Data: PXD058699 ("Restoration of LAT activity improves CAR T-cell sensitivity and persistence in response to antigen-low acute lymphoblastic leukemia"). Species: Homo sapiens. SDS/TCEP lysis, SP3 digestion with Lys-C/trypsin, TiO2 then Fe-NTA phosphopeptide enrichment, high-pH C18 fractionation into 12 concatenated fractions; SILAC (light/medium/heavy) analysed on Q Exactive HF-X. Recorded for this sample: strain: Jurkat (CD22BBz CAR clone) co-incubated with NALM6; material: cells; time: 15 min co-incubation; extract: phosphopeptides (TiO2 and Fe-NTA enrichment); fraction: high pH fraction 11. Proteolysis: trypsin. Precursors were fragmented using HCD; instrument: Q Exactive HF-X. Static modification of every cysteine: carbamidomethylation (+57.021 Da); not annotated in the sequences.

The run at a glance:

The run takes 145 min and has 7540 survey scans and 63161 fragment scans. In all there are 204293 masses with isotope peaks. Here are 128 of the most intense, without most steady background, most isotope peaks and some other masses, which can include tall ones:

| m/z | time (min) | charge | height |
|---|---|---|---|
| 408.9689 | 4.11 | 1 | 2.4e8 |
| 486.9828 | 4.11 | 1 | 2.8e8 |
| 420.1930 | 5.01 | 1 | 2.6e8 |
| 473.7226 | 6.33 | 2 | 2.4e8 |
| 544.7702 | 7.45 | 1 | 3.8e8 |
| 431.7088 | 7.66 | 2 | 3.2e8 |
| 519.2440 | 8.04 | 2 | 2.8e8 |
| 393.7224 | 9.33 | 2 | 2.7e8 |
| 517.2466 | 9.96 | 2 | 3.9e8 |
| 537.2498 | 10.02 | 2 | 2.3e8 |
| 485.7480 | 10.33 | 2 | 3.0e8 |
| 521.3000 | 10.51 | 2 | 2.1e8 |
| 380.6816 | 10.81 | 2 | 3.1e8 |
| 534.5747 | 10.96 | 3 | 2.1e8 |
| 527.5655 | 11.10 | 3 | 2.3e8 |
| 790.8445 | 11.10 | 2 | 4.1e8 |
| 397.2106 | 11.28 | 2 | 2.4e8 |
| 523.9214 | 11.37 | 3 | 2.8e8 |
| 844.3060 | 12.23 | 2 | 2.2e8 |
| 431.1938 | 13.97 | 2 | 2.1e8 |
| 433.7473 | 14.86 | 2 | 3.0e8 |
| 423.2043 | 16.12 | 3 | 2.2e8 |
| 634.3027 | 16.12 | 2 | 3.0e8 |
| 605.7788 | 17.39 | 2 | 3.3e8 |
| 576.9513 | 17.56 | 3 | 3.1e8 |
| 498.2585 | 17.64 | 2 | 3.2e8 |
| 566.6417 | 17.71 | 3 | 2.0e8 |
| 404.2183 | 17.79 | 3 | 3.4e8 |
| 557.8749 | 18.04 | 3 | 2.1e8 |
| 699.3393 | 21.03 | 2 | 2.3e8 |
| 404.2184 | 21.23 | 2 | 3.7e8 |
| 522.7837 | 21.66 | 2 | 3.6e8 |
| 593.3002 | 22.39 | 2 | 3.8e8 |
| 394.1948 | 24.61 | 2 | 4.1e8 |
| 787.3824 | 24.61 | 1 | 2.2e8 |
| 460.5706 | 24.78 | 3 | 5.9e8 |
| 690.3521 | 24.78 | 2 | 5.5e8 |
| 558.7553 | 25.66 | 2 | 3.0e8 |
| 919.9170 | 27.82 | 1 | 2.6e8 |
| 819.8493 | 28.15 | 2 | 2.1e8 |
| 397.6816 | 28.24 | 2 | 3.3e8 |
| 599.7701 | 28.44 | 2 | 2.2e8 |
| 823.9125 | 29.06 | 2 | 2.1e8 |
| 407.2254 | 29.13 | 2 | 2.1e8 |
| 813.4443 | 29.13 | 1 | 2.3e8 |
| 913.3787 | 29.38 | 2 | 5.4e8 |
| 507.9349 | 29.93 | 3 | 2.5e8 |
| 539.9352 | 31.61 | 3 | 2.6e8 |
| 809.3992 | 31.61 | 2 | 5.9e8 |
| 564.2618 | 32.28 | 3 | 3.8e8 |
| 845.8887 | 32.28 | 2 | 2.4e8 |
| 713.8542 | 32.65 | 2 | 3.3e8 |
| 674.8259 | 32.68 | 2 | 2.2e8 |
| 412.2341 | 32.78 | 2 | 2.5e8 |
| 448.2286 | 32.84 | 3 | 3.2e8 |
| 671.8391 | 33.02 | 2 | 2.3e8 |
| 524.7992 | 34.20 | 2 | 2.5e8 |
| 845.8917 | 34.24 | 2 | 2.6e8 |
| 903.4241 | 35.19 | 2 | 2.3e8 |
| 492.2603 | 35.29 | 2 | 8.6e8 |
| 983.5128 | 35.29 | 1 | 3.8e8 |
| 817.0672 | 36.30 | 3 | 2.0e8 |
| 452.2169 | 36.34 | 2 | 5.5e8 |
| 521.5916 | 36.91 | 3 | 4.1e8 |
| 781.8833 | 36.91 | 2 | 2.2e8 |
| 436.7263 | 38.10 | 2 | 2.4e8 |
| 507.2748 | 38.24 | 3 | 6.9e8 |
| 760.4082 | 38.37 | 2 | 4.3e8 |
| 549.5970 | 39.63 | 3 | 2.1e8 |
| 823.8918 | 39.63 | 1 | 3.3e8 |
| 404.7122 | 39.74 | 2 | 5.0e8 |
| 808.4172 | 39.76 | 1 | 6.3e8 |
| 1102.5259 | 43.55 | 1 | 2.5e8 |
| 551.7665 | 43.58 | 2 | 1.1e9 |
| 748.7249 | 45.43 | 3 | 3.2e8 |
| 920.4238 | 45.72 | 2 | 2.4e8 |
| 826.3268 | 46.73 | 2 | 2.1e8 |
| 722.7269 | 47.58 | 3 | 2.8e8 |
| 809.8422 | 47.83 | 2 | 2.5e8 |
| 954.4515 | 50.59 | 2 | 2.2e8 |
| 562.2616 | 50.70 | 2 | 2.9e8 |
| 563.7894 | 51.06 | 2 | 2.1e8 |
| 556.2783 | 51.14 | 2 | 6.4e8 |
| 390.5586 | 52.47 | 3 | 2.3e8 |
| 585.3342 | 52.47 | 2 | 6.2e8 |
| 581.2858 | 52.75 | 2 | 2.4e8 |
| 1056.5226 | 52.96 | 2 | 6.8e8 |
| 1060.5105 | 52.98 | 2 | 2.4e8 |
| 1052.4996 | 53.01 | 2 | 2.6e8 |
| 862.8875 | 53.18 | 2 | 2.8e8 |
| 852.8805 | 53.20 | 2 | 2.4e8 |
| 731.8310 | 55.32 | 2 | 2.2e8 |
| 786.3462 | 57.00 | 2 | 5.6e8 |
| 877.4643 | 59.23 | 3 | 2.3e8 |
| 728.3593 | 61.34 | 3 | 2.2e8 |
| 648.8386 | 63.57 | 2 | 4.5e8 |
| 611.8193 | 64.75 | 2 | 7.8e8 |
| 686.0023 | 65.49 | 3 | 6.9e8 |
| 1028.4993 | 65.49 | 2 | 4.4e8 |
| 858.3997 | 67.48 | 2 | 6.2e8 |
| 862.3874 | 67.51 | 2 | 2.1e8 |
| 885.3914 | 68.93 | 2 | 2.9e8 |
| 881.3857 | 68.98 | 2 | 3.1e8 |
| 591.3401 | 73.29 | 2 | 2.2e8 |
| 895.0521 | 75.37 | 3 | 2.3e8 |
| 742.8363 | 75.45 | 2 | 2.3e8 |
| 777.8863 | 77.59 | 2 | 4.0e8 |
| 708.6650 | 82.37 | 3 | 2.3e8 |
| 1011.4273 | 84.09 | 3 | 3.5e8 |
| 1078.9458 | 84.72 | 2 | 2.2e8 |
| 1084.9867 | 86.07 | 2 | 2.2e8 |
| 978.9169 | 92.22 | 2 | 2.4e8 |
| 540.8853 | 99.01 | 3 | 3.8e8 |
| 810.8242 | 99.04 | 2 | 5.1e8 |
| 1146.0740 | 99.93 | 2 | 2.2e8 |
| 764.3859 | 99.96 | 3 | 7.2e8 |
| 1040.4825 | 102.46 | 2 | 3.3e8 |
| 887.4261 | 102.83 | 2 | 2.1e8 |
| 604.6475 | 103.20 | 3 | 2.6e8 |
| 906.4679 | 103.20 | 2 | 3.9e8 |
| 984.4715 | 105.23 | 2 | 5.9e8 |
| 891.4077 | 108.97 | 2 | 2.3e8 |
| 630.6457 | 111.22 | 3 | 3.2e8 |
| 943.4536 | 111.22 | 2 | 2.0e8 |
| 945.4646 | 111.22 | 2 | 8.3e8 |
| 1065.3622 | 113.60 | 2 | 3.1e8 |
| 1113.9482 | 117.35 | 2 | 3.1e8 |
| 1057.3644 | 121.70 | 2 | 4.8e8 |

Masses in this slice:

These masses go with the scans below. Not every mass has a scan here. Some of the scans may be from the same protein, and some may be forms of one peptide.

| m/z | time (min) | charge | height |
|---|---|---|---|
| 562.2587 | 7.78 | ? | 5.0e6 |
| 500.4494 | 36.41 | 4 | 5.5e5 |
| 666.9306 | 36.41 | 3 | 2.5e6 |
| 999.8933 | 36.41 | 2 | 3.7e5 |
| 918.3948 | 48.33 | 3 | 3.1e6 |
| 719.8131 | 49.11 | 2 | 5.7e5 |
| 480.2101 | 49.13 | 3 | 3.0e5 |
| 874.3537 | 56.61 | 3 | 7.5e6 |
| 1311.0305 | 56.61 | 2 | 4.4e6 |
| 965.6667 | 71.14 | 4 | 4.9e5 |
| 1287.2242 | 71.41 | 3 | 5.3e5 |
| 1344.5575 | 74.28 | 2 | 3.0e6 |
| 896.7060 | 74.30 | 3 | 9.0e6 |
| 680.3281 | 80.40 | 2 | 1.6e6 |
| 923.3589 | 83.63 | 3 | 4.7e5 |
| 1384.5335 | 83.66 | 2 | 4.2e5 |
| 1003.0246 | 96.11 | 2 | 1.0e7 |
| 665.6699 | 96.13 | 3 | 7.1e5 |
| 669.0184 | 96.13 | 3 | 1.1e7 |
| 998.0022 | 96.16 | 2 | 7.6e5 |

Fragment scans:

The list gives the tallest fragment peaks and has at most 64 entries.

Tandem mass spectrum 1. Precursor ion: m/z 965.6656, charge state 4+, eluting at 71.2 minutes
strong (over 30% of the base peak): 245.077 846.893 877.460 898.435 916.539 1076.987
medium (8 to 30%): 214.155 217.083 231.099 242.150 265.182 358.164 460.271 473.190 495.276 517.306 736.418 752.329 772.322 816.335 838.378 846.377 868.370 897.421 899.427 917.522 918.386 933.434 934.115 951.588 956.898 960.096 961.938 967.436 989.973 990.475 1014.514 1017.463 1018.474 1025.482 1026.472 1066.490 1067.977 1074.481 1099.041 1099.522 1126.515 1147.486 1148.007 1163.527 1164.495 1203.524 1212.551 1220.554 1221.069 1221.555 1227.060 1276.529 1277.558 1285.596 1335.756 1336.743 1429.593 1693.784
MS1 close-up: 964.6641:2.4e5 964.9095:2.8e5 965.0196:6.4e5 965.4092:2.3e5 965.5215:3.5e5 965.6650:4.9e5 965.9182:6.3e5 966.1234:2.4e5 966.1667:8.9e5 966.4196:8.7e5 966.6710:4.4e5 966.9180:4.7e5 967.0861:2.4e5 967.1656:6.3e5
Likeliest peptide: QISYNYS[Phospho]DLDQSNVTEETPEGEEHHPVADTENK[Label:2H(4)]
Match confidence: medium
Not ruled out: QIS[Phospho]YNYSDLDQSNVTEETPEGEEHHPVADTENK[Label:2H(4)] - very low
Protein: SERPINE1 mRNA-binding protein 1 (SERBP1, Q8NC51)
Peak annotations (top candidate): 265.182 y2, 495.276 y4, 877.460 y8, 1014.514 y9, 846.893 y15++, 897.421 y16++, 961.938 y17++, 1026.472 y18++, 1076.987 y19++, 1126.515 y20++, 1227.060 y22++, 242.150 b2, 1017.463 y18-H2O++, 1067.977 y19-H2O++, 752.329 b6-NH3, 838.378 b7-H3PO4, 1066.490 b9-H3PO4, 214.155 a2

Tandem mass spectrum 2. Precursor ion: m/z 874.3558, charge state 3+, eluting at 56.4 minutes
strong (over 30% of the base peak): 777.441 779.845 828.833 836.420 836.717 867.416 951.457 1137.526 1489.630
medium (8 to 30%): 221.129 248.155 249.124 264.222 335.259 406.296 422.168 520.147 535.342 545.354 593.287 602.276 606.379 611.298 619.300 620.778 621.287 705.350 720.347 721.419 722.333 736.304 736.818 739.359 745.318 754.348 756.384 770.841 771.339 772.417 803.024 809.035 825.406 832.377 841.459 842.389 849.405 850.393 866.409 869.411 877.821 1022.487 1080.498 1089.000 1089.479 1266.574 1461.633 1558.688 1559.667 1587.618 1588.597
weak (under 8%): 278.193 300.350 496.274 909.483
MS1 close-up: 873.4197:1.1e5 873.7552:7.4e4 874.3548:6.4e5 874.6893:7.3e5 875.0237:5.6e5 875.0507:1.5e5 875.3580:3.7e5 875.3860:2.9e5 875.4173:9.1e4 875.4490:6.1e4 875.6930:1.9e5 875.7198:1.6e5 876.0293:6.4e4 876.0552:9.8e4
Likeliest peptide: FTDK[Label:2H(4)]DQQPS[Phospho]GS[Phospho]EGEDDDAEAALK[Label:2H(4)]
Match confidence: high
Not ruled out: none in contention
Protein: THUMP domain-containing protein 1 (THUMPD1, Q9NXG2)
Peak annotations: 264.222 y2, 335.259 y3, 406.296 y4, 535.342 y5, 606.379 y6, 836.420 y8, 951.457 y9, 1080.498 y10, 1137.526 y11, 1266.574 y12, 877.821 y16++, 249.124 b2, 496.274 b4, 611.298 b5, 739.359 b6, 867.416 b7, 828.833 y16-H3PO4++, 593.287 b5-H2O, 722.333 b6-NH3, 849.405 b7-H2O, 850.393 b7-NH3, 221.129 a2, 248.155 internal DK[Label:2H(4)]

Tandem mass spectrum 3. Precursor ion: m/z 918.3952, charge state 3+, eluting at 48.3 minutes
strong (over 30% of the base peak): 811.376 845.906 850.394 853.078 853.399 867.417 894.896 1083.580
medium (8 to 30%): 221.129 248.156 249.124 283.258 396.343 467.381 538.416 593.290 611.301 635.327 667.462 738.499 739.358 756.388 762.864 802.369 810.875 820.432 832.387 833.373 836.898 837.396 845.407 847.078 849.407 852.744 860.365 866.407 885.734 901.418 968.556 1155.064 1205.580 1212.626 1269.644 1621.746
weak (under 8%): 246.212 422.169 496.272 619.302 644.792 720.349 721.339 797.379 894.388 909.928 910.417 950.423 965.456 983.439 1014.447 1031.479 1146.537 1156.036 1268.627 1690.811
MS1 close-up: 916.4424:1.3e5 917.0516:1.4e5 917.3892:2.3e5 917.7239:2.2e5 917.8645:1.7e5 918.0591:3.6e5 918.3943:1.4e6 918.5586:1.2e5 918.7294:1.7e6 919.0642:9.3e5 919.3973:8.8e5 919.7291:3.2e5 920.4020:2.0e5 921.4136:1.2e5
Relative to scan 2, this peptide measures about 132.12 Da heavier. Shared peaks include scan 2's b2, b4, b5, b6 and b7. Moved by the same mass: that scan's y2 to 396.343 (y3 here), y3 to 467.381 (y4 here), y4 to 538.416 (y5 here), y5 to 667.462 (y6 here), y6 to 738.499 (y7 here).
Likeliest peptide: FTDK[Label:2H(4)]DQQPS[Phospho]GS[Phospho]EGEDDDAEAALK[Label:2H(4)]K[Label:2H(4)]
Match confidence: high
Not ruled out: none in contention
Protein: THUMP domain-containing protein 1 (THUMPD1, Q9NXG2)
Peak annotations: 283.258 y2, 396.343 y3, 467.381 y4, 538.416 y5, 667.462 y6, 738.499 y7, 968.556 y9, 1083.580 y10, 1212.626 y11, 1269.644 y12, 635.327 y12++, 249.124 b2, 496.272 b4, 611.301 b5, 739.358 b6, 867.417 b7, 762.864 y15-H3PO4++, 894.896 y17-H3PO4++, 1146.537 y21-H3PO4++, 593.290 b5-H2O, 849.407 b7-H2O, 850.394 b7-NH3, 221.129 a2, 885.734 prec-H3PO4+++, 246.212 internal LK[Label:2H(4)], 248.156 internal DK[Label:2H(4)]

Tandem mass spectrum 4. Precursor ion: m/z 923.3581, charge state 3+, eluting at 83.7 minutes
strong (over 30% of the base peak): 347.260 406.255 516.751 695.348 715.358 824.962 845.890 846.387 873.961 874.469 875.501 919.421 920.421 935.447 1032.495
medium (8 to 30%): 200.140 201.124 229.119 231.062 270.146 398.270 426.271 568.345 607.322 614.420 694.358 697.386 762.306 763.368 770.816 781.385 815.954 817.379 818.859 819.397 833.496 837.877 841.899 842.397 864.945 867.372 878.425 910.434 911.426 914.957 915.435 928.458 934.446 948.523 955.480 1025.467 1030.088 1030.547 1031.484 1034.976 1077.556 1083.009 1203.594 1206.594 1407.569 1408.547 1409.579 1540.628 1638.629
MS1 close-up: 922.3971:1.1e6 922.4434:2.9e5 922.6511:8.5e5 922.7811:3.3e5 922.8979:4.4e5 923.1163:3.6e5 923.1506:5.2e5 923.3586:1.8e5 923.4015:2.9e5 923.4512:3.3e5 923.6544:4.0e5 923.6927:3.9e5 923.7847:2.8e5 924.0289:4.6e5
Likeliest peptide: NLEHLSSFS[Phospho]S[Phospho]DEDDPGYSQDAYK[Label:2H(4)]
Match confidence: fairly high
Not ruled out: none in contention
Protein: Glutamine and serine-rich protein 1 (QSER1, Q2KHR3)
Peak annotations: 715.358 y6, 878.425 y7, 935.447 y8, 1032.495 y9, 516.751 y9++, 607.322 b5, 694.358 b6, 781.385 b7, 928.458 b8, 763.368 b7-H2O, 911.426 b8-NH3, 1408.547 b12-H3PO4, 200.140 a2

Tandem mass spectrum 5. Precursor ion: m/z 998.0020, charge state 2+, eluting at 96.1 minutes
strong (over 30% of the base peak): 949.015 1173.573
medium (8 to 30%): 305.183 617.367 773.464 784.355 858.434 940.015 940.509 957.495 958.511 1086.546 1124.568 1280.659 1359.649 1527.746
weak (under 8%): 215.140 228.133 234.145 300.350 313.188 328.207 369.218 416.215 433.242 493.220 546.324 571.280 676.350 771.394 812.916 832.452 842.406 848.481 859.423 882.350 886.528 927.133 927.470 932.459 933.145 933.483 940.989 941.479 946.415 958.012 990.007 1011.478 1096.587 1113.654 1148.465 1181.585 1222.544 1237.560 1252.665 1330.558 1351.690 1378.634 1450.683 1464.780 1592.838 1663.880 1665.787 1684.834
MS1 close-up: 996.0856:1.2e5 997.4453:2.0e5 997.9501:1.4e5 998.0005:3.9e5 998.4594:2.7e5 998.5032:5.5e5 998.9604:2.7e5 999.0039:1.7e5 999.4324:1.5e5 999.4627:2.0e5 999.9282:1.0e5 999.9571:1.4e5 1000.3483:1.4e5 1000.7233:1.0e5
Likeliest peptide: SNS[Phospho]RLEDQVIGVALQASK
Match confidence: low
Not ruled out: S[Phospho]NSRLEDQVIGVALQASK - low
Protein: Glutamine and serine-rich protein 1 (QSER1, Q2KHR3)
Peak annotations (top candidate): 234.145 y2, 305.183 y3, 433.242 y4, 546.324 y5, 617.367 y6, 773.464 y8, 886.528 y9, 1113.654 y11, 882.350 b7, 1222.544 b10, 1378.634 b12, 416.215 y4-NH3, 848.481 y16-H3PO4++, 784.355 b7-H3PO4, 1011.478 b9-H3PO4, 1124.568 b10-H3PO4, 1181.585 b11-H3PO4, 1280.659 b12-H3PO4, 1351.690 b13-H3PO4, 676.350 b13-H3PO4++, 1464.780 b14-H3PO4, 1592.838 b15-H3PO4, 1663.880 b16-H3PO4, 832.452 b16-H3PO4++, 949.015 prec-H3PO4++, 228.133 internal QV, 313.188 internal ALQ

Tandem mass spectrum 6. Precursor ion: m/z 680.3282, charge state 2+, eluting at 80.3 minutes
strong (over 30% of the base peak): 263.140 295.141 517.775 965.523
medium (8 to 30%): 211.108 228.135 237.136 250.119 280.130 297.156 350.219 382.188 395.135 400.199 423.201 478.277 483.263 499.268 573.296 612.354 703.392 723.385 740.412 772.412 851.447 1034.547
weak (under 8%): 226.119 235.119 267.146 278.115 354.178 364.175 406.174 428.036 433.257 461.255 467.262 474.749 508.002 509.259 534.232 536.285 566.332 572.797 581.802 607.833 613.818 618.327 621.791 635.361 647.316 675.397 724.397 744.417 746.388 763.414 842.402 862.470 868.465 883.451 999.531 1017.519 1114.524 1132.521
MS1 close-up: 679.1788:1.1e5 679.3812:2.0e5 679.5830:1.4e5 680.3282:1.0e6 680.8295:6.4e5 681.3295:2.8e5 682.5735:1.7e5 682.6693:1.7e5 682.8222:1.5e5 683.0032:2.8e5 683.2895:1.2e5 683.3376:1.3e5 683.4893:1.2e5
Likeliest peptide: VQS[Phospho]PQQIVHPF
Match confidence: high
Not ruled out: none in contention
Protein: Glutamine and serine-rich protein 1 (QSER1, Q2KHR3)
Peak annotations: 263.140 y2, 400.199 y3, 499.268 y4, 612.354 y5, 740.412 y6, 868.465 y7, 965.523 y8, 483.263 y8++, 1132.521 y9, 228.135 b2, 395.135 b3, 382.188 y3-H2O, 723.385 y6-NH3, 851.447 y7-NH3, 474.749 y8-NH3++, 1034.547 y9-H3PO4, 517.775 y9-H3PO4++, 581.802 y10-H3PO4++, 621.791 y10-H2O++, 211.108 b2-NH3, 297.156 b3-H3PO4, 763.414 b7-H3PO4, 999.531 b9-H3PO4, 226.119 internal PQ, 235.119 internal HP, 237.136 internal VH, 350.219 internal IVH, 354.178 internal PQQ, 467.262 internal PQQI, 478.277 internal QIVH, 566.332 internal PQQIV, 703.392 internal PQQIVH

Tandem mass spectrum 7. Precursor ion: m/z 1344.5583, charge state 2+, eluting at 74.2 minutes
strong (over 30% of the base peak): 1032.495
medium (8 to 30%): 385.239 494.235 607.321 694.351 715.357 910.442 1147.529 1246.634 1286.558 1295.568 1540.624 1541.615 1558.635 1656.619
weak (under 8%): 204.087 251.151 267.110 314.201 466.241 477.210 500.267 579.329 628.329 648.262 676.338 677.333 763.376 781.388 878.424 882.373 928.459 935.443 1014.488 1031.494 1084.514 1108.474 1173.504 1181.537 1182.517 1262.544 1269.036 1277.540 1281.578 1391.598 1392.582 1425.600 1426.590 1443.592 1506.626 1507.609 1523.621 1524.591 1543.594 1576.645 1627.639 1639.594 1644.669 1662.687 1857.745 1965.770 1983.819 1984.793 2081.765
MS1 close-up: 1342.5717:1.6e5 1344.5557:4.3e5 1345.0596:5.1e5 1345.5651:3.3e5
Relative to scan 4, this peptide measures about 79.95 Da lighter. The peaks in common include that scan's b5, b6, b7, b8, y6, y7, y8 and y9.
Likeliest peptide: NLEHLSSFSS[Phospho]DEDDPGYSQDAYK[Label:2H(4)]
Match confidence: low
Not ruled out: NLEHLSSFS[Phospho]SDEDDPGYSQDAYK[Label:2H(4)] - low
Protein: Glutamine and serine-rich protein 1 (QSER1, Q2KHR3)
Peak annotations (top candidate): 314.201 y2, 385.239 y3, 500.267 y4, 628.329 y5, 715.357 y6, 878.424 y7, 935.443 y8, 1032.495 y9, 1147.529 y10, 1262.544 y11, 1391.598 y12, 1506.626 y13, 2081.765 y18, 494.235 b4, 607.321 b5, 694.351 b6, 781.388 b7, 928.459 b8, 1656.619 b14, 1014.488 y9-H2O, 1662.687 y15-H3PO4, 1983.819 y18-H3PO4, 477.210 b4-NH3, 676.338 b6-H2O, 677.333 b6-NH3, 763.376 b7-H2O, 910.442 b8-H2O, 1084.514 b10-H3PO4, 1443.592 b13-H3PO4, 1558.635 b14-H3PO4, 1639.594 b14-NH3, 466.241 a4, 579.329 a5, 1295.568 prec-H3PO4++, 251.151 internal HL, 267.110 internal EH, 648.262 internal PGYSQD

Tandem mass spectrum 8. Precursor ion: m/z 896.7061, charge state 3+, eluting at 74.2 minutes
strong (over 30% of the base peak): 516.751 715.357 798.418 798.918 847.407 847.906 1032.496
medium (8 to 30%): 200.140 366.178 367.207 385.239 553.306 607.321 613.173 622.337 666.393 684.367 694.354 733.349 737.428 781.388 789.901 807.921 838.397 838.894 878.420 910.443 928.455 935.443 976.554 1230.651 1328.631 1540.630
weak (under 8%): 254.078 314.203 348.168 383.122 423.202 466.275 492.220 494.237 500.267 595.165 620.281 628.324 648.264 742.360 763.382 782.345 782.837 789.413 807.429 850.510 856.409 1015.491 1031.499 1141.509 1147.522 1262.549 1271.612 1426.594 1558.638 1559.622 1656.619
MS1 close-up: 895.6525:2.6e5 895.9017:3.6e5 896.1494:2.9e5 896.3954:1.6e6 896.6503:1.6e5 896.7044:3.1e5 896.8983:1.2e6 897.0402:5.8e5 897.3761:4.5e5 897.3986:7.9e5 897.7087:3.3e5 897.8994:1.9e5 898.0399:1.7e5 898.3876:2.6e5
Relative to scan 4, this peptide measures about 79.96 Da lighter. The peaks in common include that scan's b6, b7, b8, y6, y7, y8, y9 and y9++.
Likeliest peptide: NLEHLSSFSS[Phospho]DEDDPGYSQDAYK[Label:2H(4)]
Match confidence: fairly high
Not ruled out: NLEHLSSFS[Phospho]SDEDDPGYSQDAYK[Label:2H(4)] - very low
Protein: Glutamine and serine-rich protein 1 (QSER1, Q2KHR3)
Peak annotations (top candidate): 314.203 y2, 385.239 y3, 500.267 y4, 628.324 y5, 715.357 y6, 878.420 y7, 935.443 y8, 1032.496 y9, 516.751 y9++, 1147.522 y10, 1262.549 y11, 494.237 b4, 607.321 b5, 694.354 b6, 781.388 b7, 928.455 b8, 1015.491 b9, 1656.619 b14, 763.382 b7-H2O, 910.443 b8-H2O, 1558.638 b14-H3PO4, 200.140 a2, 648.264 internal PGYSQD

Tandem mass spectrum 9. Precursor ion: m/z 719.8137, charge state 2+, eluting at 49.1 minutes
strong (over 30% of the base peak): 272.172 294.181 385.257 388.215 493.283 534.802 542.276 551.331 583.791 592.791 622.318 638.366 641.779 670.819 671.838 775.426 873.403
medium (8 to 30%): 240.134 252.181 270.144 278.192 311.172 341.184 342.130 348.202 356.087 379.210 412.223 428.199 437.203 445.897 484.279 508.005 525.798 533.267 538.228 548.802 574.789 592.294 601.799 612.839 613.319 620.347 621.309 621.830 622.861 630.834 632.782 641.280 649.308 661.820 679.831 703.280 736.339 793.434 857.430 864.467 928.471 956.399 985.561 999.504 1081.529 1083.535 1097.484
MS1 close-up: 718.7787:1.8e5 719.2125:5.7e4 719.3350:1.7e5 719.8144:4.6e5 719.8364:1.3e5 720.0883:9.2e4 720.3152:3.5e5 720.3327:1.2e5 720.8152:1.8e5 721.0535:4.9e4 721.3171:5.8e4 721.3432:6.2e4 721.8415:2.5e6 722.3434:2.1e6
Likeliest peptide: SST[Phospho]PLHSPS[Phospho]PIR
Match confidence: fairly high
Not ruled out: S[Phospho]STPLHSPS[Phospho]PIR - very low
Protein: BAG family molecular chaperone regulator 3 (BAG3, O95817)
Peak annotations (top candidate): 385.257 y3, 649.308 y5, 736.339 y6, 873.403 y7, 437.203 y7++, 1083.535 y9, 542.276 y9++, 632.782 y10++, 356.087 b3, 703.280 b6, 551.331 y5-H3PO4, 638.366 y6-H3PO4, 775.426 y7-H3PO4, 388.215 y7-H3PO4++, 428.199 y7-H2O++, 985.561 y9-H3PO4, 493.283 y9-H3PO4++, 533.267 y9-H2O++, 583.791 y10-H3PO4++, 956.399 b9-H3PO4, 670.819 prec-H3PO4++, 348.202 internal PLH

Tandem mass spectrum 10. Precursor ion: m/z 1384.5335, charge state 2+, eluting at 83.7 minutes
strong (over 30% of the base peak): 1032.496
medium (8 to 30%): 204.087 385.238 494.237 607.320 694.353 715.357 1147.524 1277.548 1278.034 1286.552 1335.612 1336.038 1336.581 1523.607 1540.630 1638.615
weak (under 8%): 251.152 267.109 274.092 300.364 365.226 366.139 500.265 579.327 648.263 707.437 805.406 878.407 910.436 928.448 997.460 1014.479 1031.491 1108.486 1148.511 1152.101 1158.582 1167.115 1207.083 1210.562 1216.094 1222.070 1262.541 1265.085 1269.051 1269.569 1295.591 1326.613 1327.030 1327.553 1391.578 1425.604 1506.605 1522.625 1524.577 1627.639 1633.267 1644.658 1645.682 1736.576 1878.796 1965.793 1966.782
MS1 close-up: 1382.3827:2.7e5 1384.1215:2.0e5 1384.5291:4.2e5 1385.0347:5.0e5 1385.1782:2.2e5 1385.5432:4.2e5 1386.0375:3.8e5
Same neutral mass as scan 4, in a different charge state and at about the same time. Shared peaks include that scan's b5, b6, b8, y6, y7 and y9.
Likeliest peptide: NLEHLSSFS[Phospho]S[Phospho]DEDDPGYSQDAYK[Label:2H(4)]
Match confidence: fairly high
Not ruled out: NLEHLSS[Phospho]FSS[Phospho]DEDDPGYSQDAYK[Label:2H(4)] - very low
Protein: Glutamine and serine-rich protein 1 (QSER1, Q2KHR3)
Peak annotations (top candidate): 385.238 y3, 500.265 y4, 715.357 y6, 878.407 y7, 1032.496 y9, 1147.524 y10, 1262.541 y11, 1391.578 y12, 1506.605 y13, 494.237 b4, 607.320 b5, 694.353 b6, 928.448 b8, 1736.576 b14, 1014.479 y9-H2O, 910.436 b8-H2O, 997.460 b9-H3PO4, 1638.615 b14-H3PO4, 579.327 a5, 251.152 internal HL, 267.109 internal EH, 648.263 internal PGYSQD

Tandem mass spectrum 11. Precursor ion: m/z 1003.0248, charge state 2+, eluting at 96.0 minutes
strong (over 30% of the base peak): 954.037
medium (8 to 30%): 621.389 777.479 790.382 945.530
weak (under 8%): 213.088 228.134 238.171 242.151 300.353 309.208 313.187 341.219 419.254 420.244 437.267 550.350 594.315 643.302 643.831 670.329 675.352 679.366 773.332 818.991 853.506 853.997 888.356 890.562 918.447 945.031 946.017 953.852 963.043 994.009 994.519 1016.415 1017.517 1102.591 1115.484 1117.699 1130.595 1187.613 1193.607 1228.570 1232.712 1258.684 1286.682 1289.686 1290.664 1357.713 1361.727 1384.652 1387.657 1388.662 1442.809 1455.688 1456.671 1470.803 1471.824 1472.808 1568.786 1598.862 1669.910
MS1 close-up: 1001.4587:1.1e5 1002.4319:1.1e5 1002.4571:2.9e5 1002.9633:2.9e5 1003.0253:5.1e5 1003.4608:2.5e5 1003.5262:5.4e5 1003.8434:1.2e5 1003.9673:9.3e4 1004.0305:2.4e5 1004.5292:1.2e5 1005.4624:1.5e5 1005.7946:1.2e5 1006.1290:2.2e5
Likeliest peptide: SNS[Phospho]R[Label:13C(6)]LEDQVIGVALQASK[Label:2H(4)]
Match confidence: fairly high
Not ruled out: S[Phospho]NSR[Label:13C(6)]LEDQVIGVALQASK[Label:2H(4)] - very low
Protein: Glutamine and serine-rich protein 1 (QSER1, Q2KHR3)
Peak annotations (top candidate): 238.171 y2, 309.208 y3, 437.267 y4, 550.350 y5, 621.389 y6, 777.479 y8, 890.562 y9, 1117.699 y11, 1232.712 y12, 818.991 y15++, 773.332 b6, 888.356 b7, 1016.415 b8, 1115.484 b9, 1228.570 b10, 643.302 b11++, 1384.652 b12, 1455.688 b13, 1568.786 b14, 419.254 y4-H2O, 420.244 y4-NH3, 853.506 y16-H3PO4++, 675.352 b6-H3PO4, 790.382 b7-H3PO4, 918.447 b8-H3PO4, 1017.517 b9-H3PO4, 1130.595 b10-H3PO4, 1187.613 b11-H3PO4, 594.315 b11-H3PO4++, 1286.682 b12-H3PO4, 1357.713 b13-H3PO4, 679.366 b13-H3PO4++, 1470.803 b14-H3PO4, 1598.862 b15-H3PO4, 1669.910 b16-H3PO4, 954.037 prec-H3PO4++, 994.009 prec-H2O++, 994.519 prec-NH3++, 228.134 internal QV, 242.151 internal LQ, 313.187 internal ALQ, 341.219 internal QVI

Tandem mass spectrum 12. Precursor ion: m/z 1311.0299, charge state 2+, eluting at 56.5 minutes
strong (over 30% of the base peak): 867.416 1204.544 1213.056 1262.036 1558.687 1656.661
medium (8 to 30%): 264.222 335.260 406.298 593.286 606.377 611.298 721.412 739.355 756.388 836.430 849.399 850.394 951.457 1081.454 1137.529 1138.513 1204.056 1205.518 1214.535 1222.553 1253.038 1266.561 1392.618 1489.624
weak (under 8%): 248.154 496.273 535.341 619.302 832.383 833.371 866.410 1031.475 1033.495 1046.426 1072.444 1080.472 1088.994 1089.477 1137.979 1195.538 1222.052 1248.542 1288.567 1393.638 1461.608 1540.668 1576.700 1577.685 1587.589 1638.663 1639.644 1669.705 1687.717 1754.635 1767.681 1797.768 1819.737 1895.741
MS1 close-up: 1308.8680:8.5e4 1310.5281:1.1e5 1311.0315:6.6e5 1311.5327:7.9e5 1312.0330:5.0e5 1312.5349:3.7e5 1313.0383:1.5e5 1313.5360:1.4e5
The same neutral mass as scan 2, at another charge and at about the same time. The peaks in common include that scan's y3, y4, y5, y6, y8, y9, y11 and y12.
Likeliest peptide: FTDK[Label:2H(4)]DQQPS[Phospho]GS[Phospho]EGEDDDAEAALK[Label:2H(4)]
Match confidence: high
Not ruled out: none in contention
Protein: THUMP domain-containing protein 1 (THUMPD1, Q9NXG2)
Peak annotations: 264.222 y2, 335.260 y3, 406.298 y4, 535.341 y5, 606.377 y6, 836.430 y8, 951.457 y9, 1137.529 y11, 1266.561 y12, 1754.635 y16, 496.273 b4, 611.298 b5, 739.355 b6, 867.416 b7, 1392.618 y14-H3PO4, 1656.661 y16-H3PO4, 1080.472 y20-H3PO4++, 1137.979 y21-H3PO4++, 593.286 b5-H2O, 849.399 b7-H2O, 850.394 b7-NH3, 1033.495 b9-H3PO4, 1262.036 prec-H3PO4++, 248.154 internal DK[Label:2H(4)]

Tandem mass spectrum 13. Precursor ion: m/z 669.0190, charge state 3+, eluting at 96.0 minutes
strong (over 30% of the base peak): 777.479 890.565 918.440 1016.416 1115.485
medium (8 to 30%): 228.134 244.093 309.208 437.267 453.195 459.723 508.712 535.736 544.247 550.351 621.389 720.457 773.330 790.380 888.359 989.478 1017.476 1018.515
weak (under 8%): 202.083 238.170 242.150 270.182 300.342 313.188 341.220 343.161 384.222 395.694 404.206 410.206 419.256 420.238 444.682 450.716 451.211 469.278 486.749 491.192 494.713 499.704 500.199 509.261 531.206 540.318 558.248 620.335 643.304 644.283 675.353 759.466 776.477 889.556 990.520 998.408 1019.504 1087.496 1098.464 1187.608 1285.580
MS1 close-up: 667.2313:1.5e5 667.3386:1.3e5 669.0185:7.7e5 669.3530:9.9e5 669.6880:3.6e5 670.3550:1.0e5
The same neutral mass as scan 11, at another charge and at about the same time. Shared peaks include scan 11's b11++, y2, y3, y4, y5, y6, y8 and y9.
Likeliest peptide: SNS[Phospho]R[Label:13C(6)]LEDQVIGVALQASK[Label:2H(4)]
Match confidence: fairly high
Not ruled out: none in contention
Protein: Glutamine and serine-rich protein 1 (QSER1, Q2KHR3)
Peak annotations: 238.170 y2, 309.208 y3, 437.267 y4, 550.351 y5, 621.389 y6, 720.457 y7, 777.479 y8, 890.565 y9, 202.083 b2, 531.206 b4, 644.283 b5, 773.330 b6, 888.359 b7, 444.682 b7++, 1016.416 b8, 508.712 b8++, 1115.485 b9, 558.248 b9++, 1285.580 b11, 643.304 b11++, 419.256 y4-H2O, 420.238 y4-NH3, 759.466 y8-H2O, 675.353 b6-H3PO4, 790.380 b7-H3PO4, 395.694 b7-H3PO4++, 918.440 b8-H3PO4, 998.408 b8-H2O, 459.723 b8-H3PO4++, 499.704 b8-H2O++, 500.199 b8-NH3++, 1098.464 b9-NH3, 509.261 b9-H3PO4++, 1187.608 b11-H3PO4, 1087.496 a9, 228.134 internal QV, 242.150 internal LQ, 244.093 internal DQ, 270.182 internal VIG, 313.188 internal ALQ, 341.220 internal QVI, 343.161 internal DQV

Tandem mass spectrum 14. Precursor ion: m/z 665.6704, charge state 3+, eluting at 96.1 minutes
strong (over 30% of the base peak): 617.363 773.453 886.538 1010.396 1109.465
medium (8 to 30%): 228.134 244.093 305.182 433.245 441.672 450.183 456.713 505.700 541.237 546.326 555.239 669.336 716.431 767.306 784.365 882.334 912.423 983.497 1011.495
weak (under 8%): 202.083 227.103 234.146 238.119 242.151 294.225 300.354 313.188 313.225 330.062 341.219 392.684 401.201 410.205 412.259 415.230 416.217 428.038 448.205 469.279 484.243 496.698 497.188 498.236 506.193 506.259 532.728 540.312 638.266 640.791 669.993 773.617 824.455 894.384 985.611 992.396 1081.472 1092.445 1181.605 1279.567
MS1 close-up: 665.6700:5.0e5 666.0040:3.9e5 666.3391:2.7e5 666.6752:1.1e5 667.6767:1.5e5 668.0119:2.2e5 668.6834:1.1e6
Likeliest peptide: SNS[Phospho]RLEDQVIGVALQASK
Match confidence: fairly high
Not ruled out: none in contention
Protein: Glutamine and serine-rich protein 1 (QSER1, Q2KHR3)
Peak annotations: 234.146 y2, 305.182 y3, 433.245 y4, 546.326 y5, 617.363 y6, 716.431 y7, 773.453 y8, 886.538 y9, 985.611 y10, 202.083 b2, 638.266 b5, 767.306 b6, 882.334 b7, 441.672 b7++, 1010.396 b8, 505.700 b8++, 1109.465 b9, 555.239 b9++, 1279.567 b11, 415.230 y4-H2O, 416.217 y4-NH3, 669.336 b6-H3PO4, 784.365 b7-H3PO4, 392.684 b7-H3PO4++, 912.423 b8-H3PO4, 992.396 b8-H2O, 456.713 b8-H3PO4++, 496.698 b8-H2O++, 497.188 b8-NH3++, 1011.495 b9-H3PO4, 1092.445 b9-NH3, 1181.605 b11-H3PO4, 1081.472 a9, 228.134 internal QV, 242.151 internal LQ, 244.093 internal DQ, 313.188 internal ALQ, 341.219 internal QVI, 412.259 internal VALQ

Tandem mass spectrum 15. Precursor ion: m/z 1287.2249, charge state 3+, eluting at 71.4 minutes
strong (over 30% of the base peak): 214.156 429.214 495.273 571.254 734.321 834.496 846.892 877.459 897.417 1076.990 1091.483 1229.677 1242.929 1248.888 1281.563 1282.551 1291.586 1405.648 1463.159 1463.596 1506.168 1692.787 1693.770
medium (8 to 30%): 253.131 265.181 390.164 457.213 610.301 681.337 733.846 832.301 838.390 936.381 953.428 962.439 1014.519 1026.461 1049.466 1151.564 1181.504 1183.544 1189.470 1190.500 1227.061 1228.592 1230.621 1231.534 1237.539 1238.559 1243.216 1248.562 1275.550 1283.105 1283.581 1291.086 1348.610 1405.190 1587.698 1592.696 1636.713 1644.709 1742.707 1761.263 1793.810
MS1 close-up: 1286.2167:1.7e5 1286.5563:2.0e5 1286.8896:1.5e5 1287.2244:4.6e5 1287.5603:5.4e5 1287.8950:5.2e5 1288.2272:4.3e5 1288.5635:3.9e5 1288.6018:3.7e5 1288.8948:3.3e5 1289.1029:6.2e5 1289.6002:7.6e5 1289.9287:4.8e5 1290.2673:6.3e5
Likeliest peptide: QIS[Phospho]YNYSDLDQSNVTEETPEGEEHHPVADTENK[Label:2H(4)]
Match confidence: fairly high
Not ruled out: QISY[Phospho]NYSDLDQSNVTEETPEGEEHHPVADTENK[Label:2H(4)] - very low
Protein: SERPINE1 mRNA-binding protein 1 (SERBP1, Q8NC51)
Peak annotations (top candidate): 265.181 y2, 495.273 y4, 610.301 y5, 681.337 y6, 877.459 y8, 1014.519 y9, 1151.564 y10, 733.846 y13++, 1692.787 y15, 846.892 y15++, 1793.810 y16, 897.417 y16++, 1026.461 y18++, 1076.990 y19++, 1183.544 y21++, 1227.061 y22++, 1291.086 y23++, 1348.610 y24++, 1506.168 y27++, 1587.698 y28++, 1644.709 y29++, 838.390 y15-NH3++, 953.428 y17-NH3++, 832.301 b6-NH3, 1181.504 b10-H3PO4, 214.156 a2, 1281.563 prec-NH3+++, 1291.586 y23++ isotope

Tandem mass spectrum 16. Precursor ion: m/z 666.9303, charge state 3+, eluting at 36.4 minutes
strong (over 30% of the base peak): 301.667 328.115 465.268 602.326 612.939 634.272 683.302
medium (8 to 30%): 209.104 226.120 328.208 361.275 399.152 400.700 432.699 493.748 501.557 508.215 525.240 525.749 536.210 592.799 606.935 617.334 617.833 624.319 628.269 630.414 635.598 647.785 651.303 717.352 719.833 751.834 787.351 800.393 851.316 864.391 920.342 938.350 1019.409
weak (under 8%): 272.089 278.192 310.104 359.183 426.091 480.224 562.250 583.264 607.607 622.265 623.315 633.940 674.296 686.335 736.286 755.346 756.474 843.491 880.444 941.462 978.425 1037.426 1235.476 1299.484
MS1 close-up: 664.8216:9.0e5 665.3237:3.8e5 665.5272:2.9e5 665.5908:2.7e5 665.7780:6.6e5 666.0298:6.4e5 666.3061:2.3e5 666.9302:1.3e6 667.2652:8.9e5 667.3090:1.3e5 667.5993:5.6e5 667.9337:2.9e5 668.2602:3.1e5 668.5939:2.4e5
Likeliest peptide: S[Phospho]EEAHAEDSVM[Oxidation]DHHFR[Label:13C(6)]
Match confidence: high
Not ruled out: none in contention
Protein: SERPINE1 mRNA-binding protein 1 (SERBP1, Q8NC51)
Peak annotations: 328.208 y2, 465.268 y3, 602.326 y4, 301.667 y4++, 717.352 y5, 359.183 y5++, 864.391 y6, 432.699 y6++, 525.749 y8++, 583.264 y9++, 647.785 y10++, 683.302 y11++, 751.834 y12++, 787.351 y13++, 525.240 y13+++, 426.091 b3, 800.393 y6-CH4SO, 400.700 y6-CH4SO++, 493.748 y8-CH4SO++, 651.303 y11-CH4SO++, 674.296 y11-H2O++, 719.833 y12-CH4SO++, 755.346 y13-CH4SO++, 328.115 b3-H3PO4, 399.152 b4-H3PO4, 536.210 b5-H3PO4, 736.286 b7-H3PO4, 851.316 b8-H3PO4, 938.350 b9-H3PO4, 1037.426 b10-H3PO4, 1299.484 b12-H3PO4, 634.272 prec-H3PO4+++, 209.104 internal AH

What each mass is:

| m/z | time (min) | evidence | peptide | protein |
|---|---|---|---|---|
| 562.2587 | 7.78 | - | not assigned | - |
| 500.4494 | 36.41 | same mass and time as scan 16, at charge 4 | S[Phospho]EEAHAEDSVM[Oxidation]DHHFR[Label:13C(6)] | SERBP1 |
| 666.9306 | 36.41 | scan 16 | S[Phospho]EEAHAEDSVM[Oxidation]DHHFR[Label:13C(6)] | SERBP1 |
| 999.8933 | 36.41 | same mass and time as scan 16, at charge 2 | S[Phospho]EEAHAEDSVM[Oxidation]DHHFR[Label:13C(6)] | SERBP1 |
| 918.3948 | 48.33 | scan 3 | FTDK[Label:2H(4)]DQQPS[Phospho]GS[Phospho]EGEDDDAEAALK[Label:2H(4)]K[Label:2H(4)] | THUMPD1 |
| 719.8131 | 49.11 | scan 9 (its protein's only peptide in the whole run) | SST[Phospho]PLHSPS[Phospho]PIR (site uncertain) | BAG3 (rests on one peptide) |
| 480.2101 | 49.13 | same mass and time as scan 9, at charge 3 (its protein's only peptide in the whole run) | SST[Phospho]PLHSPS[Phospho]PIR (site uncertain) | BAG3 (rests on one peptide) |
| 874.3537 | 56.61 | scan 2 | FTDK[Label:2H(4)]DQQPS[Phospho]GS[Phospho]EGEDDDAEAALK[Label:2H(4)] | THUMPD1 |
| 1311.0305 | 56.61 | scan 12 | FTDK[Label:2H(4)]DQQPS[Phospho]GS[Phospho]EGEDDDAEAALK[Label:2H(4)] | THUMPD1 |
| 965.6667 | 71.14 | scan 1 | QISYNYS[Phospho]DLDQSNVTEETPEGEEHHPVADTENK[Label:2H(4)] (site uncertain) | SERBP1 |
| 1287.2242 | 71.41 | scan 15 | QIS[Phospho]YNYSDLDQSNVTEETPEGEEHHPVADTENK[Label:2H(4)] (site uncertain) | SERBP1 |
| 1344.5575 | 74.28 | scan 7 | NLEHLSSFSS[Phospho]DEDDPGYSQDAYK[Label:2H(4)] (site uncertain) | QSER1 |
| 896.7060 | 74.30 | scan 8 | NLEHLSSFSS[Phospho]DEDDPGYSQDAYK[Label:2H(4)] (site uncertain) | QSER1 |
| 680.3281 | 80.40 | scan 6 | VQS[Phospho]PQQIVHPF | QSER1 |
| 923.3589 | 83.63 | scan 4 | NLEHLSSFS[Phospho]S[Phospho]DEDDPGYSQDAYK[Label:2H(4)] | QSER1 |
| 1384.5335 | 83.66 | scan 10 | NLEHLSSFS[Phospho]S[Phospho]DEDDPGYSQDAYK[Label:2H(4)] (site uncertain) | QSER1 |
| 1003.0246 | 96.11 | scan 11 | SNS[Phospho]R[Label:13C(6)]LEDQVIGVALQASK[Label:2H(4)] (site uncertain) | QSER1 |
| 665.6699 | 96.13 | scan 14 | SNS[Phospho]RLEDQVIGVALQASK | QSER1 |
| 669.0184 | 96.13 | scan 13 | SNS[Phospho]R[Label:13C(6)]LEDQVIGVALQASK[Label:2H(4)] | QSER1 |
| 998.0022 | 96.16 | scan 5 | SNS[Phospho]RLEDQVIGVALQASK (site uncertain) | QSER1 |

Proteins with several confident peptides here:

- Scans 1, 15 and 16: 2 peptides of SERPINE1 mRNA-binding protein 1 (SERBP1, Q8NC51). These scans cover residues 241-273 and 330-345 of its 408 residues.
- Scans 2, 3 and 12: 2 peptides of THUMP domain-containing protein 1 (THUMPD1, Q9NXG2). These scans cover residues 78-101 of its 353 residues.
- Scans 4, 5, 6, 7, 8, 10, 11, 13 and 14: 3 peptides of Glutamine and serine-rich protein 1 (QSER1, Q2KHR3). These scans cover residues 613-630, 757-767 and 1222-1244 of its 1735 residues.